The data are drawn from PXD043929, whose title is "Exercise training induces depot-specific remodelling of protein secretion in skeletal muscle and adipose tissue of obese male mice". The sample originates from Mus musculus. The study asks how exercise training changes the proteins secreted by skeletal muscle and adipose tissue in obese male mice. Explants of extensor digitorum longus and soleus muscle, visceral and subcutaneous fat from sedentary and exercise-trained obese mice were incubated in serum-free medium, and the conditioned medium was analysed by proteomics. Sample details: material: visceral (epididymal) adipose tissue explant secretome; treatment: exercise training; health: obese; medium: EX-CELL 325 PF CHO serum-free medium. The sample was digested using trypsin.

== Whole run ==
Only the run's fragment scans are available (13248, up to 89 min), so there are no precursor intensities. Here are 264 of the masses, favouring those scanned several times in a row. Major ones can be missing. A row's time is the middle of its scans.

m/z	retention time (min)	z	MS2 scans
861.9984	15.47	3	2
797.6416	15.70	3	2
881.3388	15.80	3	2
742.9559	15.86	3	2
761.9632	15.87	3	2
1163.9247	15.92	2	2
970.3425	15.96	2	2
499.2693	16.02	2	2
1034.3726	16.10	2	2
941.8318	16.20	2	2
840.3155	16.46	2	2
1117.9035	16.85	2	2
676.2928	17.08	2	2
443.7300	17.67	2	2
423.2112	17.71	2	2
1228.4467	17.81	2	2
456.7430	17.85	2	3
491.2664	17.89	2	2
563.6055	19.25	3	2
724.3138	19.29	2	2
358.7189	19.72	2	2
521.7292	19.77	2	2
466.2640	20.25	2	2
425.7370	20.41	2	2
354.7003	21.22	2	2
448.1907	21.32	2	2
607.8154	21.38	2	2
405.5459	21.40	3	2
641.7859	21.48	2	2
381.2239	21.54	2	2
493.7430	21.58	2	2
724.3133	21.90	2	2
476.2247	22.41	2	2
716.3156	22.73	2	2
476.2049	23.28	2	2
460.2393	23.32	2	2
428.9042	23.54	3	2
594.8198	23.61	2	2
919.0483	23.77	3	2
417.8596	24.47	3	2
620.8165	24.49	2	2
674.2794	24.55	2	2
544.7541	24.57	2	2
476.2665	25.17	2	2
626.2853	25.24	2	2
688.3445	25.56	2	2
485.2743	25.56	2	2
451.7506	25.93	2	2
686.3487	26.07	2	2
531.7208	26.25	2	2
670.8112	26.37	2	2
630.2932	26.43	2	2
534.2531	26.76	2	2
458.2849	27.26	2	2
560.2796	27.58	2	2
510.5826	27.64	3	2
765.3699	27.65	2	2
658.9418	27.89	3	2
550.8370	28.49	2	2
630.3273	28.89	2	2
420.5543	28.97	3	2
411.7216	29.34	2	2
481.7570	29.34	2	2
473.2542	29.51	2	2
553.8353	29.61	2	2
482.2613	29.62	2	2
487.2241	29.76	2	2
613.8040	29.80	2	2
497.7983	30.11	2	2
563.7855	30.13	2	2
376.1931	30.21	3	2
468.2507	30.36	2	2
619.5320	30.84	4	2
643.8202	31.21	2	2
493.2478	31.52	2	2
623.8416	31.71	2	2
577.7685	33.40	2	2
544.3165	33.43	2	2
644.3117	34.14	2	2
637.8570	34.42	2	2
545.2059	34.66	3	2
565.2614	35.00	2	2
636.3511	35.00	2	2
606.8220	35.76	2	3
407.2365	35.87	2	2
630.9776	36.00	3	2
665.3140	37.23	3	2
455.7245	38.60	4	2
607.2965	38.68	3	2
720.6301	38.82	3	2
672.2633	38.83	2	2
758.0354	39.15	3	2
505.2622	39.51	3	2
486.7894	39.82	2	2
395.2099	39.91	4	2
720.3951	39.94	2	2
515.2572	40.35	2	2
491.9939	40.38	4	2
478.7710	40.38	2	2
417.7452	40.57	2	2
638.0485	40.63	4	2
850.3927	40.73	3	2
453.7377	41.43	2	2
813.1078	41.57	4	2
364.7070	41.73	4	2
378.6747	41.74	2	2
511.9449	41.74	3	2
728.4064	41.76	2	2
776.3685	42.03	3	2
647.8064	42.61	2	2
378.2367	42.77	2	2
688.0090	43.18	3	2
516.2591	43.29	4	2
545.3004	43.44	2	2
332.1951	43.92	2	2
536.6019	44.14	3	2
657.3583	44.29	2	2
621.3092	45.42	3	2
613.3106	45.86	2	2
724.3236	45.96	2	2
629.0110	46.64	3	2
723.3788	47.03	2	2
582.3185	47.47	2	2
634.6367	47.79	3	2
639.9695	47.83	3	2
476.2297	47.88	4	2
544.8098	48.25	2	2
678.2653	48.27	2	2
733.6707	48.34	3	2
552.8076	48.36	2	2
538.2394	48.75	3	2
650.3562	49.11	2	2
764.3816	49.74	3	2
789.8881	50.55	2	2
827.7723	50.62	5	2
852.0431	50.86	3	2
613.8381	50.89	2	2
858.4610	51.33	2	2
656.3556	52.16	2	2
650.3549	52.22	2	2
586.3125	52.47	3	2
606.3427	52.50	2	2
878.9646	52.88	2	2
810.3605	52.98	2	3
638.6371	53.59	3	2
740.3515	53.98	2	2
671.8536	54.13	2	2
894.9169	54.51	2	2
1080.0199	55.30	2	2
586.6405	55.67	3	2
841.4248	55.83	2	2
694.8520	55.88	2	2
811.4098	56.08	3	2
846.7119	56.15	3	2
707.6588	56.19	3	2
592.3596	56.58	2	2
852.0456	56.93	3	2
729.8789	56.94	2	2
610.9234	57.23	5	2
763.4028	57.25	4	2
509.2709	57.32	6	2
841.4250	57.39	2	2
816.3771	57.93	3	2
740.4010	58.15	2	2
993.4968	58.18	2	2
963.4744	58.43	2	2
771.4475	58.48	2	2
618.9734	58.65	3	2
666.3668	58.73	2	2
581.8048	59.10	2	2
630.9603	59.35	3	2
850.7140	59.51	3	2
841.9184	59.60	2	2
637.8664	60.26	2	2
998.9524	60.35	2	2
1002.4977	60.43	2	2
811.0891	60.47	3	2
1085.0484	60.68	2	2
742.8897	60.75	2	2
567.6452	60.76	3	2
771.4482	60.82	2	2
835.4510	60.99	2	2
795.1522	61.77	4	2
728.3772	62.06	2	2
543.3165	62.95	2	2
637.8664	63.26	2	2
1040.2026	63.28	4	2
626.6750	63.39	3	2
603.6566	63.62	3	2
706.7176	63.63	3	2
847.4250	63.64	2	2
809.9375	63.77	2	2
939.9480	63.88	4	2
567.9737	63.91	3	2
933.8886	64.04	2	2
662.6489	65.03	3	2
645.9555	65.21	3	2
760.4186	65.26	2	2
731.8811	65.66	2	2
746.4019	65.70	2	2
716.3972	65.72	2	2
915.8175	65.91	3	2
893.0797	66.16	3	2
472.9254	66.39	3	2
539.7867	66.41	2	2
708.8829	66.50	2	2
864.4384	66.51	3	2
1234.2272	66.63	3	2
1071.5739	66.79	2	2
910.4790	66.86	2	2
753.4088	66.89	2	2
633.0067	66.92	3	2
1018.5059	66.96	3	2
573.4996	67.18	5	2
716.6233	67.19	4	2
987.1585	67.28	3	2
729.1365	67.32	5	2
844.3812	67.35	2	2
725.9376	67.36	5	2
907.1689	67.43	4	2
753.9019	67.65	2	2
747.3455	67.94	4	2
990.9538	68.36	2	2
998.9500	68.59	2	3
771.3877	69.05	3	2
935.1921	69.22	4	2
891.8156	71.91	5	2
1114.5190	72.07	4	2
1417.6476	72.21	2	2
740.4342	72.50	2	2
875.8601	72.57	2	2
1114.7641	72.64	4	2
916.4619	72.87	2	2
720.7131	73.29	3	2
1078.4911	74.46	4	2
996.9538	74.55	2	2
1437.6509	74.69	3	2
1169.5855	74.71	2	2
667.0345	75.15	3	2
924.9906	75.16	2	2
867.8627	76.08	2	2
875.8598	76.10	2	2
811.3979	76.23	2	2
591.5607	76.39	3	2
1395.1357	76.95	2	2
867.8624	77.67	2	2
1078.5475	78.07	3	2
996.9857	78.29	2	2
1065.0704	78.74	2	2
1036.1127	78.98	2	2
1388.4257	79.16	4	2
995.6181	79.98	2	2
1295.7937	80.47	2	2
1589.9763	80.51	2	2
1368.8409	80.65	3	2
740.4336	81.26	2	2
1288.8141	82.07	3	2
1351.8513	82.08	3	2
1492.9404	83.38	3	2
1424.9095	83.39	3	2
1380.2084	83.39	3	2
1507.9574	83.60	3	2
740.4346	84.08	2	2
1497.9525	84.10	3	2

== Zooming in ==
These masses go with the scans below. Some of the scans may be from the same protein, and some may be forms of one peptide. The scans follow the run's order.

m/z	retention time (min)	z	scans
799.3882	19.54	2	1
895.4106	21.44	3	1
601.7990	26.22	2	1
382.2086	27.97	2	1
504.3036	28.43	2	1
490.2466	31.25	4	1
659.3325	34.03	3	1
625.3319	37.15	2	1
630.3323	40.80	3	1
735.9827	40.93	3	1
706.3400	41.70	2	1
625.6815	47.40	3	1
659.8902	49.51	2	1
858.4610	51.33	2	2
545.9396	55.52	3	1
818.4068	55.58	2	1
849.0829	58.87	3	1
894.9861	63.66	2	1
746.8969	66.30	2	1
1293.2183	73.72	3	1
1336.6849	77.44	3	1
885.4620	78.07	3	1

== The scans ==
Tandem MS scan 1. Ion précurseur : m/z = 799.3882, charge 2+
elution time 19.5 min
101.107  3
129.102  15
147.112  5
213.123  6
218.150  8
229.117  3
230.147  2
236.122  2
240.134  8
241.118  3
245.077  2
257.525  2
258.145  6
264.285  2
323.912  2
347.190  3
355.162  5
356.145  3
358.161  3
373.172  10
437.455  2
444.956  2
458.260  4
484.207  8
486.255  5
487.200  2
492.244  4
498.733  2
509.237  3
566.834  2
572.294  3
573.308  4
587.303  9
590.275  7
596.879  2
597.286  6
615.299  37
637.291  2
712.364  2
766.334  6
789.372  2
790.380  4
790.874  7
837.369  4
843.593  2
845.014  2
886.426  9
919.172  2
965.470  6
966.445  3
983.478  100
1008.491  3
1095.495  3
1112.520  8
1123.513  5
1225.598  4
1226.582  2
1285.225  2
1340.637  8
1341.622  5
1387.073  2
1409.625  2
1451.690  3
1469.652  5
Annotation: 147.112: y1+, 218.150: y2+, 347.190: y3+, 590.275: y5+, 789.372: y7+, 886.426: y8+, 983.478: y9+, 492.244: y9++, 1112.520: y10+, 1225.598: y11+, 1340.637: y12+, 1469.652: y13+, 258.145: b2+, 373.172: b3+, 486.255: b4+, 615.299: b5+, 712.364: b6+, 1008.491: b9+, 1123.513: b10+, 1451.690: b13+, 129.102: y1-H2O+, 965.470: y9-H2O+, 966.445: y9-NH3+, 1095.495: y10-NH3+, 240.134: b2-H2O+, 241.118: b2-NH3+, 355.162: b3-H2O+, 356.145: b3-NH3+, 597.286: b5-H2O+, 101.107: a1+, 230.147: a2+, 458.260: a4+, 587.303: a5+, 790.380: parent-H2O++, 790.874: parent-NH3++, 229.117: int. DL, 245.077: int. ED, 358.161: int. EDL, 487.200: int. EDLE, 509.237: int. PPAQD, 637.291: int. PPAQDQ
Peptide call: KEDLEPPAQDQEAK
Chance of being right: 0.99

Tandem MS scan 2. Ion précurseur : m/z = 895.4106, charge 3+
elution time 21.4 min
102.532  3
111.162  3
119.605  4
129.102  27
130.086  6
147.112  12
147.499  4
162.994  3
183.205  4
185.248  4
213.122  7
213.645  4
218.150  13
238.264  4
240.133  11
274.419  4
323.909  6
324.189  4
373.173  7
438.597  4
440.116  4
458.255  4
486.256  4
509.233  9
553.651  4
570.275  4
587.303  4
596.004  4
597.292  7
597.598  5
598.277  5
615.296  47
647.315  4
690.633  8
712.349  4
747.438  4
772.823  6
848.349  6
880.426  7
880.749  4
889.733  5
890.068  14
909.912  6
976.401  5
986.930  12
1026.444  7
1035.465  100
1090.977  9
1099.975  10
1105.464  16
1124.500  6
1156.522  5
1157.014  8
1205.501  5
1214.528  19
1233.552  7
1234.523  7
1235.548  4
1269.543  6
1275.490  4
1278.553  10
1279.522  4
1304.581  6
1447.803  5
Compared with scan 1, the neutral mass is about 1086.45 Da heavier. Shared peaks include that scan's b3+, b4+, b5+, b6+, y1+ and y2+. Moved by the same mass, divided by the ion's charge: scan 1's y9++ to 1035.465 (y18++ here).
Annotation: 147.112: y1+, 218.150: y2+, 848.349: y7+, 976.401: y8+, 1105.464: y9+, 1233.552: y10+, 1304.581: y11+, 986.930: y17++, 1035.465: y18++, 1099.975: y19++, 1156.522: y20++, 1278.553: y22++, 373.173: b3+, 486.256: b4+, 615.296: b5+, 712.349: b6+, 880.426: b8+, 1269.543: b22++, 129.102: y1-H2O+, 130.086: y1-NH3+, 772.823: y13-NH3++, 1026.444: y18-H2O++, 1090.977: y19-H2O++, 1205.501: y21-NH3++, 240.133: b2-H2O+, 597.292: b5-H2O+, 598.277: b5-NH3+, 909.912: b16-H2O++, 458.255: a4+, 587.303: a5+, 889.733: parent-NH3+++, 509.233: int. PPAQD, 890.068: parent-NH3+++ isotope, 1157.014: y20++ isotope
Peptide call: KEDLEPPAQDQEAKEQEENEEAK
Chance of being right: 0.99

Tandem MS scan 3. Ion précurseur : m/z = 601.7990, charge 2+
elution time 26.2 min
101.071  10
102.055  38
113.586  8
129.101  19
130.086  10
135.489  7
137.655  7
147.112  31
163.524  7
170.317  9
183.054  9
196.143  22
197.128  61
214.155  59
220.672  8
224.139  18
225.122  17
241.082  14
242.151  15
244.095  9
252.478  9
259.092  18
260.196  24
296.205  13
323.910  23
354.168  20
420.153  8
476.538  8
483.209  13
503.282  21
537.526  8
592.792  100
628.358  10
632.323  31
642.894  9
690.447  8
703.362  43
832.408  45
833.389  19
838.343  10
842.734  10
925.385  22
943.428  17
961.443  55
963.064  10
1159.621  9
Annotation: 147.112: y1+, 260.196: y2+, 503.282: y4+, 632.323: y5+, 703.362: y6+, 832.408: y7+, 961.443: y8+, 242.151: b2+, 129.101: y1-H2O+, 130.086: y1-NH3+, 943.428: y8-H2O+, 224.139: b2-H2O+, 225.122: b2-NH3+, 354.168: b3-NH3+, 483.209: b4-NH3+, 925.385: b8-H2O+, 101.071: a1+, 214.155: a2+, 592.792: parent-H2O++, 241.082: int. EE-H2O, 259.092: int. EE, 102.055: imm(E)
Peptide call: QLEEAENELK
Chance of being right: 0.99

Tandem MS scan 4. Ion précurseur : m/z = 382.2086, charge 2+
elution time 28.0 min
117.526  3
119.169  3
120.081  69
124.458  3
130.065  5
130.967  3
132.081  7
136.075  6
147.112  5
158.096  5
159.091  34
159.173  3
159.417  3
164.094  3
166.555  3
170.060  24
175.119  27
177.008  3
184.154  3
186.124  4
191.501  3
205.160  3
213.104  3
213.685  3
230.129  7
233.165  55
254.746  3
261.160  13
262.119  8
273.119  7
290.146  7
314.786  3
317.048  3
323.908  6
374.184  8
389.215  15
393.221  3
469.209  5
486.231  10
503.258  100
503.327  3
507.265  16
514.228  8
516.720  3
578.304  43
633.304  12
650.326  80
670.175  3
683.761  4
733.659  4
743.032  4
Annotation: 650.326: y6+, 261.160: b2+, 389.215: b4+, 503.258: b5+, 633.304: y6-NH3+, 486.231: b5-NH3+, 233.165: a2+, 120.081: imm(F)
Peptide call: IFGANKN
Chance of being right: 0.85

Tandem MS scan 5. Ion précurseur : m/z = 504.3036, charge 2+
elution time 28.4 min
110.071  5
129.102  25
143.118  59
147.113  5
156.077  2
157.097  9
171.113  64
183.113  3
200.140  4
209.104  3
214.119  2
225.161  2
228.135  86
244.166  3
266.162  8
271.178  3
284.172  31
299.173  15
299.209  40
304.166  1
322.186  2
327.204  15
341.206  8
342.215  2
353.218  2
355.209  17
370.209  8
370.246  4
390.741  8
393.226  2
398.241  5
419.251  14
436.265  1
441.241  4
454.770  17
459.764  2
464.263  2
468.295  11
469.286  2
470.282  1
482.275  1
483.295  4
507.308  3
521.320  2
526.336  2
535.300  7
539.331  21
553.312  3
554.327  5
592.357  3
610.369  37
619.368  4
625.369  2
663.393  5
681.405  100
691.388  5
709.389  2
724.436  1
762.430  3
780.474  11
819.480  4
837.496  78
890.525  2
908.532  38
Annotation: 147.113: y1+, 837.496: y7+, 419.251: y7++, 908.532: y8+, 454.770: y8++, 171.113: b2+, 299.209: b3+, 625.369: b6+, 762.430: b7+, 129.102: y1-H2O+, 691.388: y6-H2O+, 819.480: y7-H2O+, 890.525: y8-H2O+, 143.118: a2+, 200.140: int. AK, 110.071: imm(H)
Peptide call: VAKQTPHVK
Chance of being right: 0.98

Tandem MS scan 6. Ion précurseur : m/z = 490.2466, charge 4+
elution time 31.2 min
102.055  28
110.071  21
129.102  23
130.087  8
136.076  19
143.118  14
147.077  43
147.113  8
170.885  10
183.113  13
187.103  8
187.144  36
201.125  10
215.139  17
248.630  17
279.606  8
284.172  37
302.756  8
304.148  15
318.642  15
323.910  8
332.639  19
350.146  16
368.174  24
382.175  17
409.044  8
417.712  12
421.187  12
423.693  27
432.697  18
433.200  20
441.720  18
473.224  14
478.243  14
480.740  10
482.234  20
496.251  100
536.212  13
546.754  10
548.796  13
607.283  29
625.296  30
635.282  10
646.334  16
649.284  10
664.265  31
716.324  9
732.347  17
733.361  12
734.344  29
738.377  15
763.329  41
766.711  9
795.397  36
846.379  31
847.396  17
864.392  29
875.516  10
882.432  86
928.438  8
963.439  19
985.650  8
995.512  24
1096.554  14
Annotation: 147.113: y1+, 284.172: y2+, 496.251: y4+, 248.630: y4++, 625.296: y5+, 738.377: y6+, 795.397: y7+, 882.432: y8+, 441.720: y8++, 995.512: y9+, 1096.554: y10+, 548.796: y10++, 635.282: b6+, 763.329: b7+, 382.175: b7++, 963.439: b9+, 482.234: b9++, 129.102: y1-H2O+, 130.087: y1-NH3+, 478.243: y4-H2O+, 607.283: y5-H2O+, 304.148: y5-H2O++, 433.200: y8-NH3++, 187.103: b4-H2O++, 473.224: b9-H2O++, 183.113: int. VT-H2O, 187.144: int. TI-CO, 201.125: int. VT, 215.139: int. TI, 350.146: int. PDH, 421.187: int. PGHE, 536.212: int. PGHED, 664.265: int. PGHEDQ, 102.055: imm(E), 110.071: imm(H)
Peptide call: VPGHEDQVTISGLEPDHK
Chance of being right: 0.99

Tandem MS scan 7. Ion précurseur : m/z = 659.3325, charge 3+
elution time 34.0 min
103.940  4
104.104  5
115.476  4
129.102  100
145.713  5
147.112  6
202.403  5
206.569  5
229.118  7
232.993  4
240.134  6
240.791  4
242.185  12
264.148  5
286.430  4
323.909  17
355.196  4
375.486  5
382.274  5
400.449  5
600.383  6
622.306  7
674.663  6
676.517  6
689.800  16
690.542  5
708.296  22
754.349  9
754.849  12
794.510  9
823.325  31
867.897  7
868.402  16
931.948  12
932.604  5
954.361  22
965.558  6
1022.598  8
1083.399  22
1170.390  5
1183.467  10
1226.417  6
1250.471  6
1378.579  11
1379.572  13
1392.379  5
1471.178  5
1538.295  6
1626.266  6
Annotation: 708.296: y6+, 823.325: y7+, 954.361: y8+, 1083.399: y9+, 1378.579: y12+, 689.800: y12++, 867.897: y15++, 931.948: y16++, 242.185: b2+, 794.510: b7+, 355.196: int. EKP, 1379.572: y12+ isotope
Peptide call: IKVEKPVVEMDGDEMTR
Chance of being right: 0.99

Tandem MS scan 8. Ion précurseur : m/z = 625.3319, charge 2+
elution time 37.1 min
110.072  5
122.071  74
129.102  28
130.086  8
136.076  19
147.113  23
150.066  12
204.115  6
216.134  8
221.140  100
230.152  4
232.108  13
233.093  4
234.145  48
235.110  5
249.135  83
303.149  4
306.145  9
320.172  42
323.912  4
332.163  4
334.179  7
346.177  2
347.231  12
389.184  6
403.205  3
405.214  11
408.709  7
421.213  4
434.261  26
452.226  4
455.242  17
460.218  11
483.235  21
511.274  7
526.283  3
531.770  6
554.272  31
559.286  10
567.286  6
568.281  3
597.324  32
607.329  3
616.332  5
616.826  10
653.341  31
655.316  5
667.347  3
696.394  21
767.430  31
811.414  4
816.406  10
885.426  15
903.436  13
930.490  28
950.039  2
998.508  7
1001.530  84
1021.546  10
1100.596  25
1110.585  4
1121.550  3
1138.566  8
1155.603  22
Annotation: -
Peptide call: unassigned

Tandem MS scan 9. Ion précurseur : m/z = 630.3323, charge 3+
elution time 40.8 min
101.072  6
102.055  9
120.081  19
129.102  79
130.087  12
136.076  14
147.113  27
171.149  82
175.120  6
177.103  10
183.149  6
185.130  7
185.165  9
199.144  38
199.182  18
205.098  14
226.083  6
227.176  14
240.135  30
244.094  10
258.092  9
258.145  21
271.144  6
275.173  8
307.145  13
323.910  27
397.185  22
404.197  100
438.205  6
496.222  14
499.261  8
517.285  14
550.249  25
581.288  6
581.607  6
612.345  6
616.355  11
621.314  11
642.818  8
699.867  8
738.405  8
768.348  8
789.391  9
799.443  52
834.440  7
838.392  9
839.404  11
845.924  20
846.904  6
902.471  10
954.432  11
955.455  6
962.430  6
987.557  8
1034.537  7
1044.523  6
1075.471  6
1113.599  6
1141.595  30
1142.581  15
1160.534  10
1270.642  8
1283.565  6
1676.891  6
Annotation: 147.113: y1+, 307.145: y2+, 404.197: y3+, 517.285: y4+, 616.355: y5+, 1044.523: y9+, 1141.595: y10+, 1270.642: y11+, 699.867: y12++, 845.924: y14++, 199.144: b2+, 902.471: b8+, 1160.534: b10+, 129.102: y1-H2O+, 130.087: y1-NH3+, 171.149: a2+, 550.249: int. YEKE, 102.055: imm(E), 136.076: imm(Y)
Peptide call: VVYEKEPGEELVIPC[+57.0215]K
Chance of being right: 0.90

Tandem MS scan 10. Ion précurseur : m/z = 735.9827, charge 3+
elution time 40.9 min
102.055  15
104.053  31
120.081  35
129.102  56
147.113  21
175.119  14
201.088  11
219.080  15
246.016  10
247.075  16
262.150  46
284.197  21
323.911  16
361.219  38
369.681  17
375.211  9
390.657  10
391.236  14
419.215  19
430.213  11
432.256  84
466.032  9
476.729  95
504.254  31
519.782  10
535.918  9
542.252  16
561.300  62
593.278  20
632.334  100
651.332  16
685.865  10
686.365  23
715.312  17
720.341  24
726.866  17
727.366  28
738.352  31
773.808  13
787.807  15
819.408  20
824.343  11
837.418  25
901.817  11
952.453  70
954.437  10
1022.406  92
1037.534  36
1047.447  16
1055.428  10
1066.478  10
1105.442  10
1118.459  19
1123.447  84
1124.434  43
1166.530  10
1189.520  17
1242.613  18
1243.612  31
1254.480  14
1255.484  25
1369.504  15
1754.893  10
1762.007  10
Annotation: -
Peptide call: unknown

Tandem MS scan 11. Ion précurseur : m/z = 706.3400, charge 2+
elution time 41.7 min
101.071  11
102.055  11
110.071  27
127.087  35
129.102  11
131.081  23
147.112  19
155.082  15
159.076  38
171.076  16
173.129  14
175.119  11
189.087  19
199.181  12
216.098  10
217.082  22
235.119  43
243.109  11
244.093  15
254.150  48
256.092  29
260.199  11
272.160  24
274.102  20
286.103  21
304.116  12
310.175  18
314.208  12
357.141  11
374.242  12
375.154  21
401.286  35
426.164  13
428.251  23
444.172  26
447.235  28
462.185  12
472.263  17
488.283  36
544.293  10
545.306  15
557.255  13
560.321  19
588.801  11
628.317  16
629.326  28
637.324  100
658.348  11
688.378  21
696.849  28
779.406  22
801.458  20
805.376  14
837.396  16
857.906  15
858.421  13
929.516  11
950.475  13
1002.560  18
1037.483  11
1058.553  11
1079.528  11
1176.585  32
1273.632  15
Annotation: -
Peptide call: no confident match

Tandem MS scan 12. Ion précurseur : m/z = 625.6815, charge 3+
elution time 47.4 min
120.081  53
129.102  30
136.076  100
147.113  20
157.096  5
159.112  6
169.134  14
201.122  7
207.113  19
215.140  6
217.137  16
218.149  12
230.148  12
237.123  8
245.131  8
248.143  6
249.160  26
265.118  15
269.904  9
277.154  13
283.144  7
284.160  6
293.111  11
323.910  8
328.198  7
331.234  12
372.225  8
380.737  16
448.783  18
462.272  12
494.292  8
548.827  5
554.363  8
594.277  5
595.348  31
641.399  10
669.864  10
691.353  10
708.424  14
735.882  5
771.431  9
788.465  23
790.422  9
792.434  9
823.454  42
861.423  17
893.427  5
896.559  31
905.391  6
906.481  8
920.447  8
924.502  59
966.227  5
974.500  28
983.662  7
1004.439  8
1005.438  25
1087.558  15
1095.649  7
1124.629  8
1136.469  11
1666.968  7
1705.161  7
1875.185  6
Annotation: 147.113: y1+, 218.149: y2+, 331.234: y3+, 494.292: y4+, 595.348: y5+, 708.424: y6+, 823.454: y7+, 924.502: y8+, 1087.558: y9+, 230.148: b2+, 554.363: b5+, 641.399: b6+, 788.465: b7+, 129.102: y1-H2O+, 201.122: y2-NH3+, 906.481: y8-H2O+, 771.431: b7-NH3+, 215.140: int. IT, 237.123: int. YT-CO, 249.160: int. YL-CO, 265.118: int. YT, 277.154: int. YL, 284.160: int. PVS, 120.081: imm(F), 136.076: imm(Y)
Peptide call: KTKPVSFYTDITYLAK
Chance of being right: 0.99

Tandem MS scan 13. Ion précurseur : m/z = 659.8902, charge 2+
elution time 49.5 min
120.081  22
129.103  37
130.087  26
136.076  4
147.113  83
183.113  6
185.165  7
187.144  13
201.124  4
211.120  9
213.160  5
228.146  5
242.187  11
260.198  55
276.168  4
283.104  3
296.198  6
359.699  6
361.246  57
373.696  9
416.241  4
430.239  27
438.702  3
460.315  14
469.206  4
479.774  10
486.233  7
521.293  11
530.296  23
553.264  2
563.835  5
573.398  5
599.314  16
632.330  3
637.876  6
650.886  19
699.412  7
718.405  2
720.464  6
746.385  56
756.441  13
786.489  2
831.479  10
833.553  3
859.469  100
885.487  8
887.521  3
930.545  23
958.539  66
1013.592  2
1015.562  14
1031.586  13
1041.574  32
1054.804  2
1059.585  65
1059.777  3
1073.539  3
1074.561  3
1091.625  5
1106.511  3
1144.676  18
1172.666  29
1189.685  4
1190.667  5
Annotation: 147.113: y1+, 260.198: y2+, 361.246: y3+, 460.315: y4+, 573.398: y5+, 720.464: y6+, 833.553: y7+, 228.146: b2+, 486.233: b4+, 599.314: b5+, 746.385: b6+, 373.696: b6++, 859.469: b7+, 430.239: b7++, 958.539: b8+, 479.774: b8++, 1059.585: b9+, 530.296: b9++, 1172.666: b10+, 129.103: y1-H2O+, 130.087: y1-NH3+, 242.187: y2-H2O+, 211.120: b2-NH3+, 469.206: b4-NH3+, 1041.574: b9-H2O+, 521.293: b9-H2O++, 831.479: a7+, 930.545: a8+, 1031.586: a9+, 1144.676: a10+, 650.886: parent-H2O++, 183.113: int. VT-H2O, 185.165: int. LV-CO, 201.124: int. VT, 213.160: int. LV, 120.081: imm(F)
Peptide call: AREEIFLVTLK
Chance of being right: 0.99

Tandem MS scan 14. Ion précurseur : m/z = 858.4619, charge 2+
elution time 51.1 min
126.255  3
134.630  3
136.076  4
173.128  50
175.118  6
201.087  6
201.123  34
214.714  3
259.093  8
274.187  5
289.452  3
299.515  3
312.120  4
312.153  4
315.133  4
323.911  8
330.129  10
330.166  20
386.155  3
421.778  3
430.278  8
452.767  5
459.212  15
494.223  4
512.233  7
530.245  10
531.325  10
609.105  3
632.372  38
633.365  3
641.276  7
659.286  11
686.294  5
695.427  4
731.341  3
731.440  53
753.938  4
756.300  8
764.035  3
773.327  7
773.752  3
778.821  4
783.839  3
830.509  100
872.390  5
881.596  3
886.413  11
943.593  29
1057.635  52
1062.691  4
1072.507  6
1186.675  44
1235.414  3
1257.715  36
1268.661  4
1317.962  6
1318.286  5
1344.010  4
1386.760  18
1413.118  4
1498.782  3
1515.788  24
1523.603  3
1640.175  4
Annotation: 175.118: y1+, 274.187: y2+, 430.278: y4+, 531.325: y5+, 632.372: y6+, 731.440: y7+, 830.509: y8+, 943.593: y9+, 1057.635: y10+, 1186.675: y11+, 1257.715: y12+, 1386.760: y13+, 1515.788: y14+, 201.123: b2+, 330.166: b3+, 459.212: b4+, 530.245: b5+, 659.286: b6+, 773.327: b7+, 886.413: b8+, 1498.782: y14-NH3+, 312.153: b3-H2O+, 512.233: b5-H2O+, 641.276: b6-H2O+, 756.300: b7-NH3+, 173.128: a2+, 201.087: int. EA, 259.093: int. EE, 312.120: int. EEA-H2O, 330.129: int. EEA
Peptide call: TVEEAENIVVTTGVVR
Chance of being right: 0.99

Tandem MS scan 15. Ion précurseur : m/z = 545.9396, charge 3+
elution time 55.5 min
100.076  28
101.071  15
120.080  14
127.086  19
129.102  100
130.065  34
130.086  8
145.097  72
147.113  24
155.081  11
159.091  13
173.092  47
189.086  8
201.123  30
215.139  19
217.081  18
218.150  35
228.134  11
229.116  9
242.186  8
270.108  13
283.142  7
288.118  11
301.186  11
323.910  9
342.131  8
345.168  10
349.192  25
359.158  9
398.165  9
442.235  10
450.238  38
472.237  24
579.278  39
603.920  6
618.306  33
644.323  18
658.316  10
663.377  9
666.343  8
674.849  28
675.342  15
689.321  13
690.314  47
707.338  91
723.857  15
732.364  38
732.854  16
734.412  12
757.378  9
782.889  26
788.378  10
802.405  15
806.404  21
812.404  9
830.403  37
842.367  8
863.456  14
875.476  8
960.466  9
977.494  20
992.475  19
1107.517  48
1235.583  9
Annotation: 147.113: y1+, 218.150: y2+, 349.192: y3+, 450.238: y4+, 579.278: y5+, 707.338: y6+, 806.404: y7+, 992.475: y8+, 1107.517: y9+, 618.306: y10++, 674.849: y11++, 732.364: y12++, 782.889: y13++, 173.092: b2+, 288.118: b3+, 644.323: b6+, 830.403: b7+, 129.102: y1-H2O+, 130.086: y1-NH3+, 201.123: y2-NH3+, 689.321: y6-H2O+, 690.314: y6-NH3+, 345.168: y6-H2O++, 666.343: y11-NH3++, 723.857: y12-NH3++, 155.081: b2-H2O+, 270.108: b3-H2O+, 812.404: b7-H2O+, 145.097: a2+, 802.405: a7+, 189.086: int. TD-CO, 217.081: int. TD, 228.134: int. VQ, 242.186: int. LK, 359.158: int. QET, 472.237: int. DLKD, 101.071: imm(Q), 159.091: imm(W)
Peptide call: ATDLKDWVQETMAK
Chance of being right: 0.99

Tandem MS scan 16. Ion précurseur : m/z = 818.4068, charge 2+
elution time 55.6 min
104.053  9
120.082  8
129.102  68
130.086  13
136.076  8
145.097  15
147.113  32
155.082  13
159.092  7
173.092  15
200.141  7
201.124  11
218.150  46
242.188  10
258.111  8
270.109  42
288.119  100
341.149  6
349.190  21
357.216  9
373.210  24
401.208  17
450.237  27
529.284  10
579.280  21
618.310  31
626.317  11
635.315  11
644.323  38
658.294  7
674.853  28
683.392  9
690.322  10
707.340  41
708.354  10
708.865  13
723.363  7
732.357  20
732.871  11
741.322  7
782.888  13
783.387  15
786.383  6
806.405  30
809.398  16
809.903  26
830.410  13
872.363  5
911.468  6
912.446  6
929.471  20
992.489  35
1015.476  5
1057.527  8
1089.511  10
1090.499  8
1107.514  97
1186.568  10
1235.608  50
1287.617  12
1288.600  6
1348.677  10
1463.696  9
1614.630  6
The same neutral mass as scan 15, at another charge and at about the same time. Shared peaks include that scan's y6+, y7+, y8+, y9+, y10++, y11++, y12++ and y13++.
Annotation: 147.113: y1+, 218.150: y2+, 349.190: y3+, 450.237: y4+, 579.280: y5+, 707.340: y6+, 806.405: y7+, 992.489: y8+, 1107.514: y9+, 1235.608: y10+, 618.310: y10++, 1348.677: y11+, 674.853: y11++, 732.357: y12++, 782.888: y13++, 173.092: b2+, 288.119: b3+, 401.208: b4+, 644.323: b6+, 830.410: b7+, 929.471: b8+, 1057.527: b9+, 1186.568: b10+, 1287.617: b11+, 129.102: y1-H2O+, 130.086: y1-NH3+, 200.141: y2-H2O+, 201.124: y2-NH3+, 690.322: y6-NH3+, 1089.511: y9-H2O+, 1090.499: y9-NH3+, 723.363: y12-H2O++, 155.082: b2-H2O+, 270.109: b3-H2O+, 626.317: b6-H2O+, 911.468: b8-H2O+, 912.446: b8-NH3+, 635.315: b11-H2O++, 145.097: a2+, 373.210: a4+, 809.398: parent-H2O++, 809.903: parent-NH3++, 242.188: int. LK, 258.111: int. QE, 357.216: int. DLK, 104.053: imm(M), 159.092: imm(W), 783.387: y13++ isotope
Peptide call: ATDLKDWVQETMAK
Chance of being right: 0.99

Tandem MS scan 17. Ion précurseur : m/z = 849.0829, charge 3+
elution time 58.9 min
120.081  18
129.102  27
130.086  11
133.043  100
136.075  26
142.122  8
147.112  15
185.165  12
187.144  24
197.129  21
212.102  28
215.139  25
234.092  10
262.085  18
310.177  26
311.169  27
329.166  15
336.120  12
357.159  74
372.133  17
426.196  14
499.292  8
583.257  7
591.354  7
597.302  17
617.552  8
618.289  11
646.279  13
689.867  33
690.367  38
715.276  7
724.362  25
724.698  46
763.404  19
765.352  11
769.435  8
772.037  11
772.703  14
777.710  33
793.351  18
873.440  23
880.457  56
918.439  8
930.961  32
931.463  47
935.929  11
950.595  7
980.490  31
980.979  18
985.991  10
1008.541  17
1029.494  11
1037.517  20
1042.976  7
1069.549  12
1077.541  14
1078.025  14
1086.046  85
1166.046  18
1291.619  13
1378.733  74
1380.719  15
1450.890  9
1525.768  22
Annotation: 147.112: y1+, 310.177: y2+, 597.302: y4+, 880.457: y7+, 1008.541: y8+, 1378.733: y12+, 689.867: y12++, 763.404: y13++, 873.440: y15++, 930.961: y16++, 980.490: y17++, 1037.517: y18++, 1086.046: y19++, 724.362: y19+++, 1166.046: y20++, 777.710: y20+++, 215.139: b2+, 129.102: y1-H2O+, 130.086: y1-NH3+, 1077.541: y19-NH3++, 197.129: b2-H2O+, 357.159: b3-H2O+, 187.144: a2+, 212.102: int. PN, 234.092: int. TC[+57.0215]-CO, 262.085: int. TC[+57.0215], 311.169: int. PNV, 336.120: int. DGY, 372.133: int. C[+57.0215]PN, 426.196: int. PNVD, 646.279: int. PNVDGY, 120.081: imm(F), 133.043: imm(C(cam)), 136.075: imm(Y), 690.367: y12++ isotope, 724.698: y19+++ isotope, 931.463: y16++ isotope
Peptide call: ITC[+57.0215]PNVDGYFPSSVKPSVTWYK
Chance of being right: 0.99

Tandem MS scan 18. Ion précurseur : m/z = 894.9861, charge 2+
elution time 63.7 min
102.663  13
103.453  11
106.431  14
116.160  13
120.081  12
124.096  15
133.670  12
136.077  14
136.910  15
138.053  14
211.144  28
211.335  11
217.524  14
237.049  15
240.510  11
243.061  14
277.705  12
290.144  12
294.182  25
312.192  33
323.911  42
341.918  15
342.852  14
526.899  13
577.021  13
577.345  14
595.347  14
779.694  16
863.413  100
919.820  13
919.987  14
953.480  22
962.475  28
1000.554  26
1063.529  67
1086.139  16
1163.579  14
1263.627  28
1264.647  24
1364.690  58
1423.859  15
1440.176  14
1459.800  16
Annotation: 863.413: y7+, 962.475: y8+, 1063.529: y9+, 1263.627: y11+, 1364.690: y12+, 211.144: b2+, 312.192: b3+, 294.182: b3-H2O+, 136.077: imm(Y)
Peptide call: LPTITTVTVPAGYNWR
Chance of being right: 0.90

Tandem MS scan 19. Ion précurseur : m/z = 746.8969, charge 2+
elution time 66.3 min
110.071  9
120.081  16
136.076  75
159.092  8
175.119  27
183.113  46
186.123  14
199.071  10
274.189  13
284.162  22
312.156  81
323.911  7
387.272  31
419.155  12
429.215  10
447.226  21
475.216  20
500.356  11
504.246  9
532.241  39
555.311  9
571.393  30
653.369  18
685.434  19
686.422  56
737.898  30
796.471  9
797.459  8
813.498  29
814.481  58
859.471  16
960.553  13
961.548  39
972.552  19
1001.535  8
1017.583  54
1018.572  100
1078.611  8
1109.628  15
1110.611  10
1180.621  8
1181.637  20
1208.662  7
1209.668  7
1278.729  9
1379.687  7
Annotation: -
Peptide call: unidentified

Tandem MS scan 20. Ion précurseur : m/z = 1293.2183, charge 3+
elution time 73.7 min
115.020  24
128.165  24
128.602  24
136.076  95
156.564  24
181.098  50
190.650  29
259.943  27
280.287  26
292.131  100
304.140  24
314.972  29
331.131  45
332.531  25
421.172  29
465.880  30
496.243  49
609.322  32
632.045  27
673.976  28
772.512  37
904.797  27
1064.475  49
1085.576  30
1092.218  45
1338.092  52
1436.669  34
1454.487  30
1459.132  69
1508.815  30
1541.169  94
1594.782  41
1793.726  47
Annotation: 496.243: y4+, 609.322: y5+, 1064.475: y18++, 292.131: b2+, 421.172: b3+, 136.076: imm(Y)
Peptide call: YQEDTC[+57.0215]YGDAGSAFAIHDMEEDTWYAAGILSFDK isolated at M+1
Chance of being right: 0.60

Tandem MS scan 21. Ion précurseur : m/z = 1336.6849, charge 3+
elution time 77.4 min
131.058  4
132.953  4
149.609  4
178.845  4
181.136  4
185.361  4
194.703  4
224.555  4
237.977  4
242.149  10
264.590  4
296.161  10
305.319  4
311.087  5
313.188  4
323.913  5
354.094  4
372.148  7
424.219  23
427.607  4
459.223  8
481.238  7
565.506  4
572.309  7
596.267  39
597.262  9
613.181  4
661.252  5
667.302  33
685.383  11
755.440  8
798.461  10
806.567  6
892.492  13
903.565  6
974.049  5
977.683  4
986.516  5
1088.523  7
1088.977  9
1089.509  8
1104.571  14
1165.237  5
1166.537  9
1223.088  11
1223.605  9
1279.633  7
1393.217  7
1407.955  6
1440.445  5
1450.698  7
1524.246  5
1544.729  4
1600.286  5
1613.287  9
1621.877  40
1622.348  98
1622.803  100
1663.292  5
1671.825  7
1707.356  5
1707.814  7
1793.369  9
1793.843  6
Annotation: 755.440: y6+, 892.492: y7+, 1104.571: y9+, 1088.523: y19++, 1223.088: y22++, 1279.633: y23++, 296.161: b3+, 424.219: b4+, 481.238: b5+, 596.267: b6+, 667.302: b7+, 313.188: int. ALQ, 372.148: int. QGDA, 459.223: int. PVFD, 572.309: int. PVFDL
Peptide call: [-17.0265]-QALQGDAVPVFDLLILGVGPDGHTC[+57.0215]SLFPDHPLLQER
Chance of being right: 0.90

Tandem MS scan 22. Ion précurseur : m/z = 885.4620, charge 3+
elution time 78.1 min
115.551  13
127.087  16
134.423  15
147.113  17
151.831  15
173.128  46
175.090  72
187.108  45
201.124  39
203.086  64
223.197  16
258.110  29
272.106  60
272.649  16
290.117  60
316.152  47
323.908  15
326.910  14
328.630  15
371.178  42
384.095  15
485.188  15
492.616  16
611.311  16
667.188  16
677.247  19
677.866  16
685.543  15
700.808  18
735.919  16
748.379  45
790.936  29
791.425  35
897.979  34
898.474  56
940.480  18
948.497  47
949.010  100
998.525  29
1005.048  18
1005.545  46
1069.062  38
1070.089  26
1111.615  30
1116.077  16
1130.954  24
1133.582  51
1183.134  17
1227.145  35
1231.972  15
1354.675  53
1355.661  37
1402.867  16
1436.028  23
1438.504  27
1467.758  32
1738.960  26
Annotation: 147.113: y1+, 748.379: y8+, 998.525: y10+, 1111.615: y11+, 1354.675: y13+, 1467.758: y14+, 790.936: y15++, 897.979: y17++, 948.497: y18++, 1005.048: y19++, 1069.062: y20++, 1133.582: y21++, 1183.134: y22++, 203.086: b2+, 290.117: b3+, 272.106: b3-H2O+, 371.178: b4-H2O+, 175.090: a2+, 173.128: int. SI-CO, 187.108: int. SV, 201.124: int. SI, 258.110: int. EQ, 316.152: int. SVE, 898.474: y17++ isotope
Peptide call: AMSVEQLTDVLINEILHGADGTSIK
Chance of being right: 0.99

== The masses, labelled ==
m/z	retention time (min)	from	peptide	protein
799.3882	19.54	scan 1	KEDLEPPAQDQEAK	Sncg
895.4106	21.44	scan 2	KEDLEPPAQDQEAKEQEENEEAK	Sncg
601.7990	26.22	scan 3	QLEEAENELK	Lamc1
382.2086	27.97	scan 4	IFGANKN	Pdia6
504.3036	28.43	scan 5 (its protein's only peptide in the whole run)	VAKQTPHVK	Ptpn13 (rests on one peptide)
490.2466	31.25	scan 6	VPGHEDQVTISGLEPDHK	Tnxb
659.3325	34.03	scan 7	IKVEKPVVEMDGDEMTR	Idh2
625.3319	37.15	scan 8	unassigned	-
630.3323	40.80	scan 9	VVYEKEPGEELVIPC[+57.0215]K	Il1rap
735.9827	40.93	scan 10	unassigned	-
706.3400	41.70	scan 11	unassigned	-
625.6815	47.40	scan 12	KTKPVSFYTDITYLAK	Agxt
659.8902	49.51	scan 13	AREEIFLVTLK	Azgp1
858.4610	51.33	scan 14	TVEEAENIVVTTGVVR	Sncg
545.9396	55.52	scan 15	ATDLKDWVQETMAK	Hp
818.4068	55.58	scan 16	ATDLKDWVQETMAK	Hp
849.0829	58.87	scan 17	ITC[+57.0215]PNVDGYFPSSVKPSVTWYK	Il1rap
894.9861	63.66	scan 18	LPTITTVTVPAGYNWR	Agxt
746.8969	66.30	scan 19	unassigned	-
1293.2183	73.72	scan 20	YQEDTC[+57.0215]YGDAGSAFAIHDMEEDTWYAAGILSFDK isolated at M+1 (uncertain)	Hp, if the peptide is right
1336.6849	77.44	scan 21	[-17.0265]-QALQGDAVPVFDLLILGVGPDGHTC[+57.0215]SLFPDHPLLQER	Pgls
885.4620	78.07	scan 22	AMSVEQLTDVLINEILHGADGTSIK	Pter

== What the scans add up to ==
- Scans 1, 2 and 14: 3 peptides of Gamma-synuclein (Sncg, Q9Z0F7). These scans cover residues 81-119 of its 123 residues.
- Scans 9 and 17: 2 peptides of Interleukin-1 receptor accessory protein (Il1rap, Q61730). These scans cover residues 158-179 and 252-267 of its 570 residues.
- Scans 12 and 18: 2 peptides of Alanine--glyoxylate aminotransferase (Agxt, O35423). These scans cover residues 256-271 and 340-355 of its 414 residues.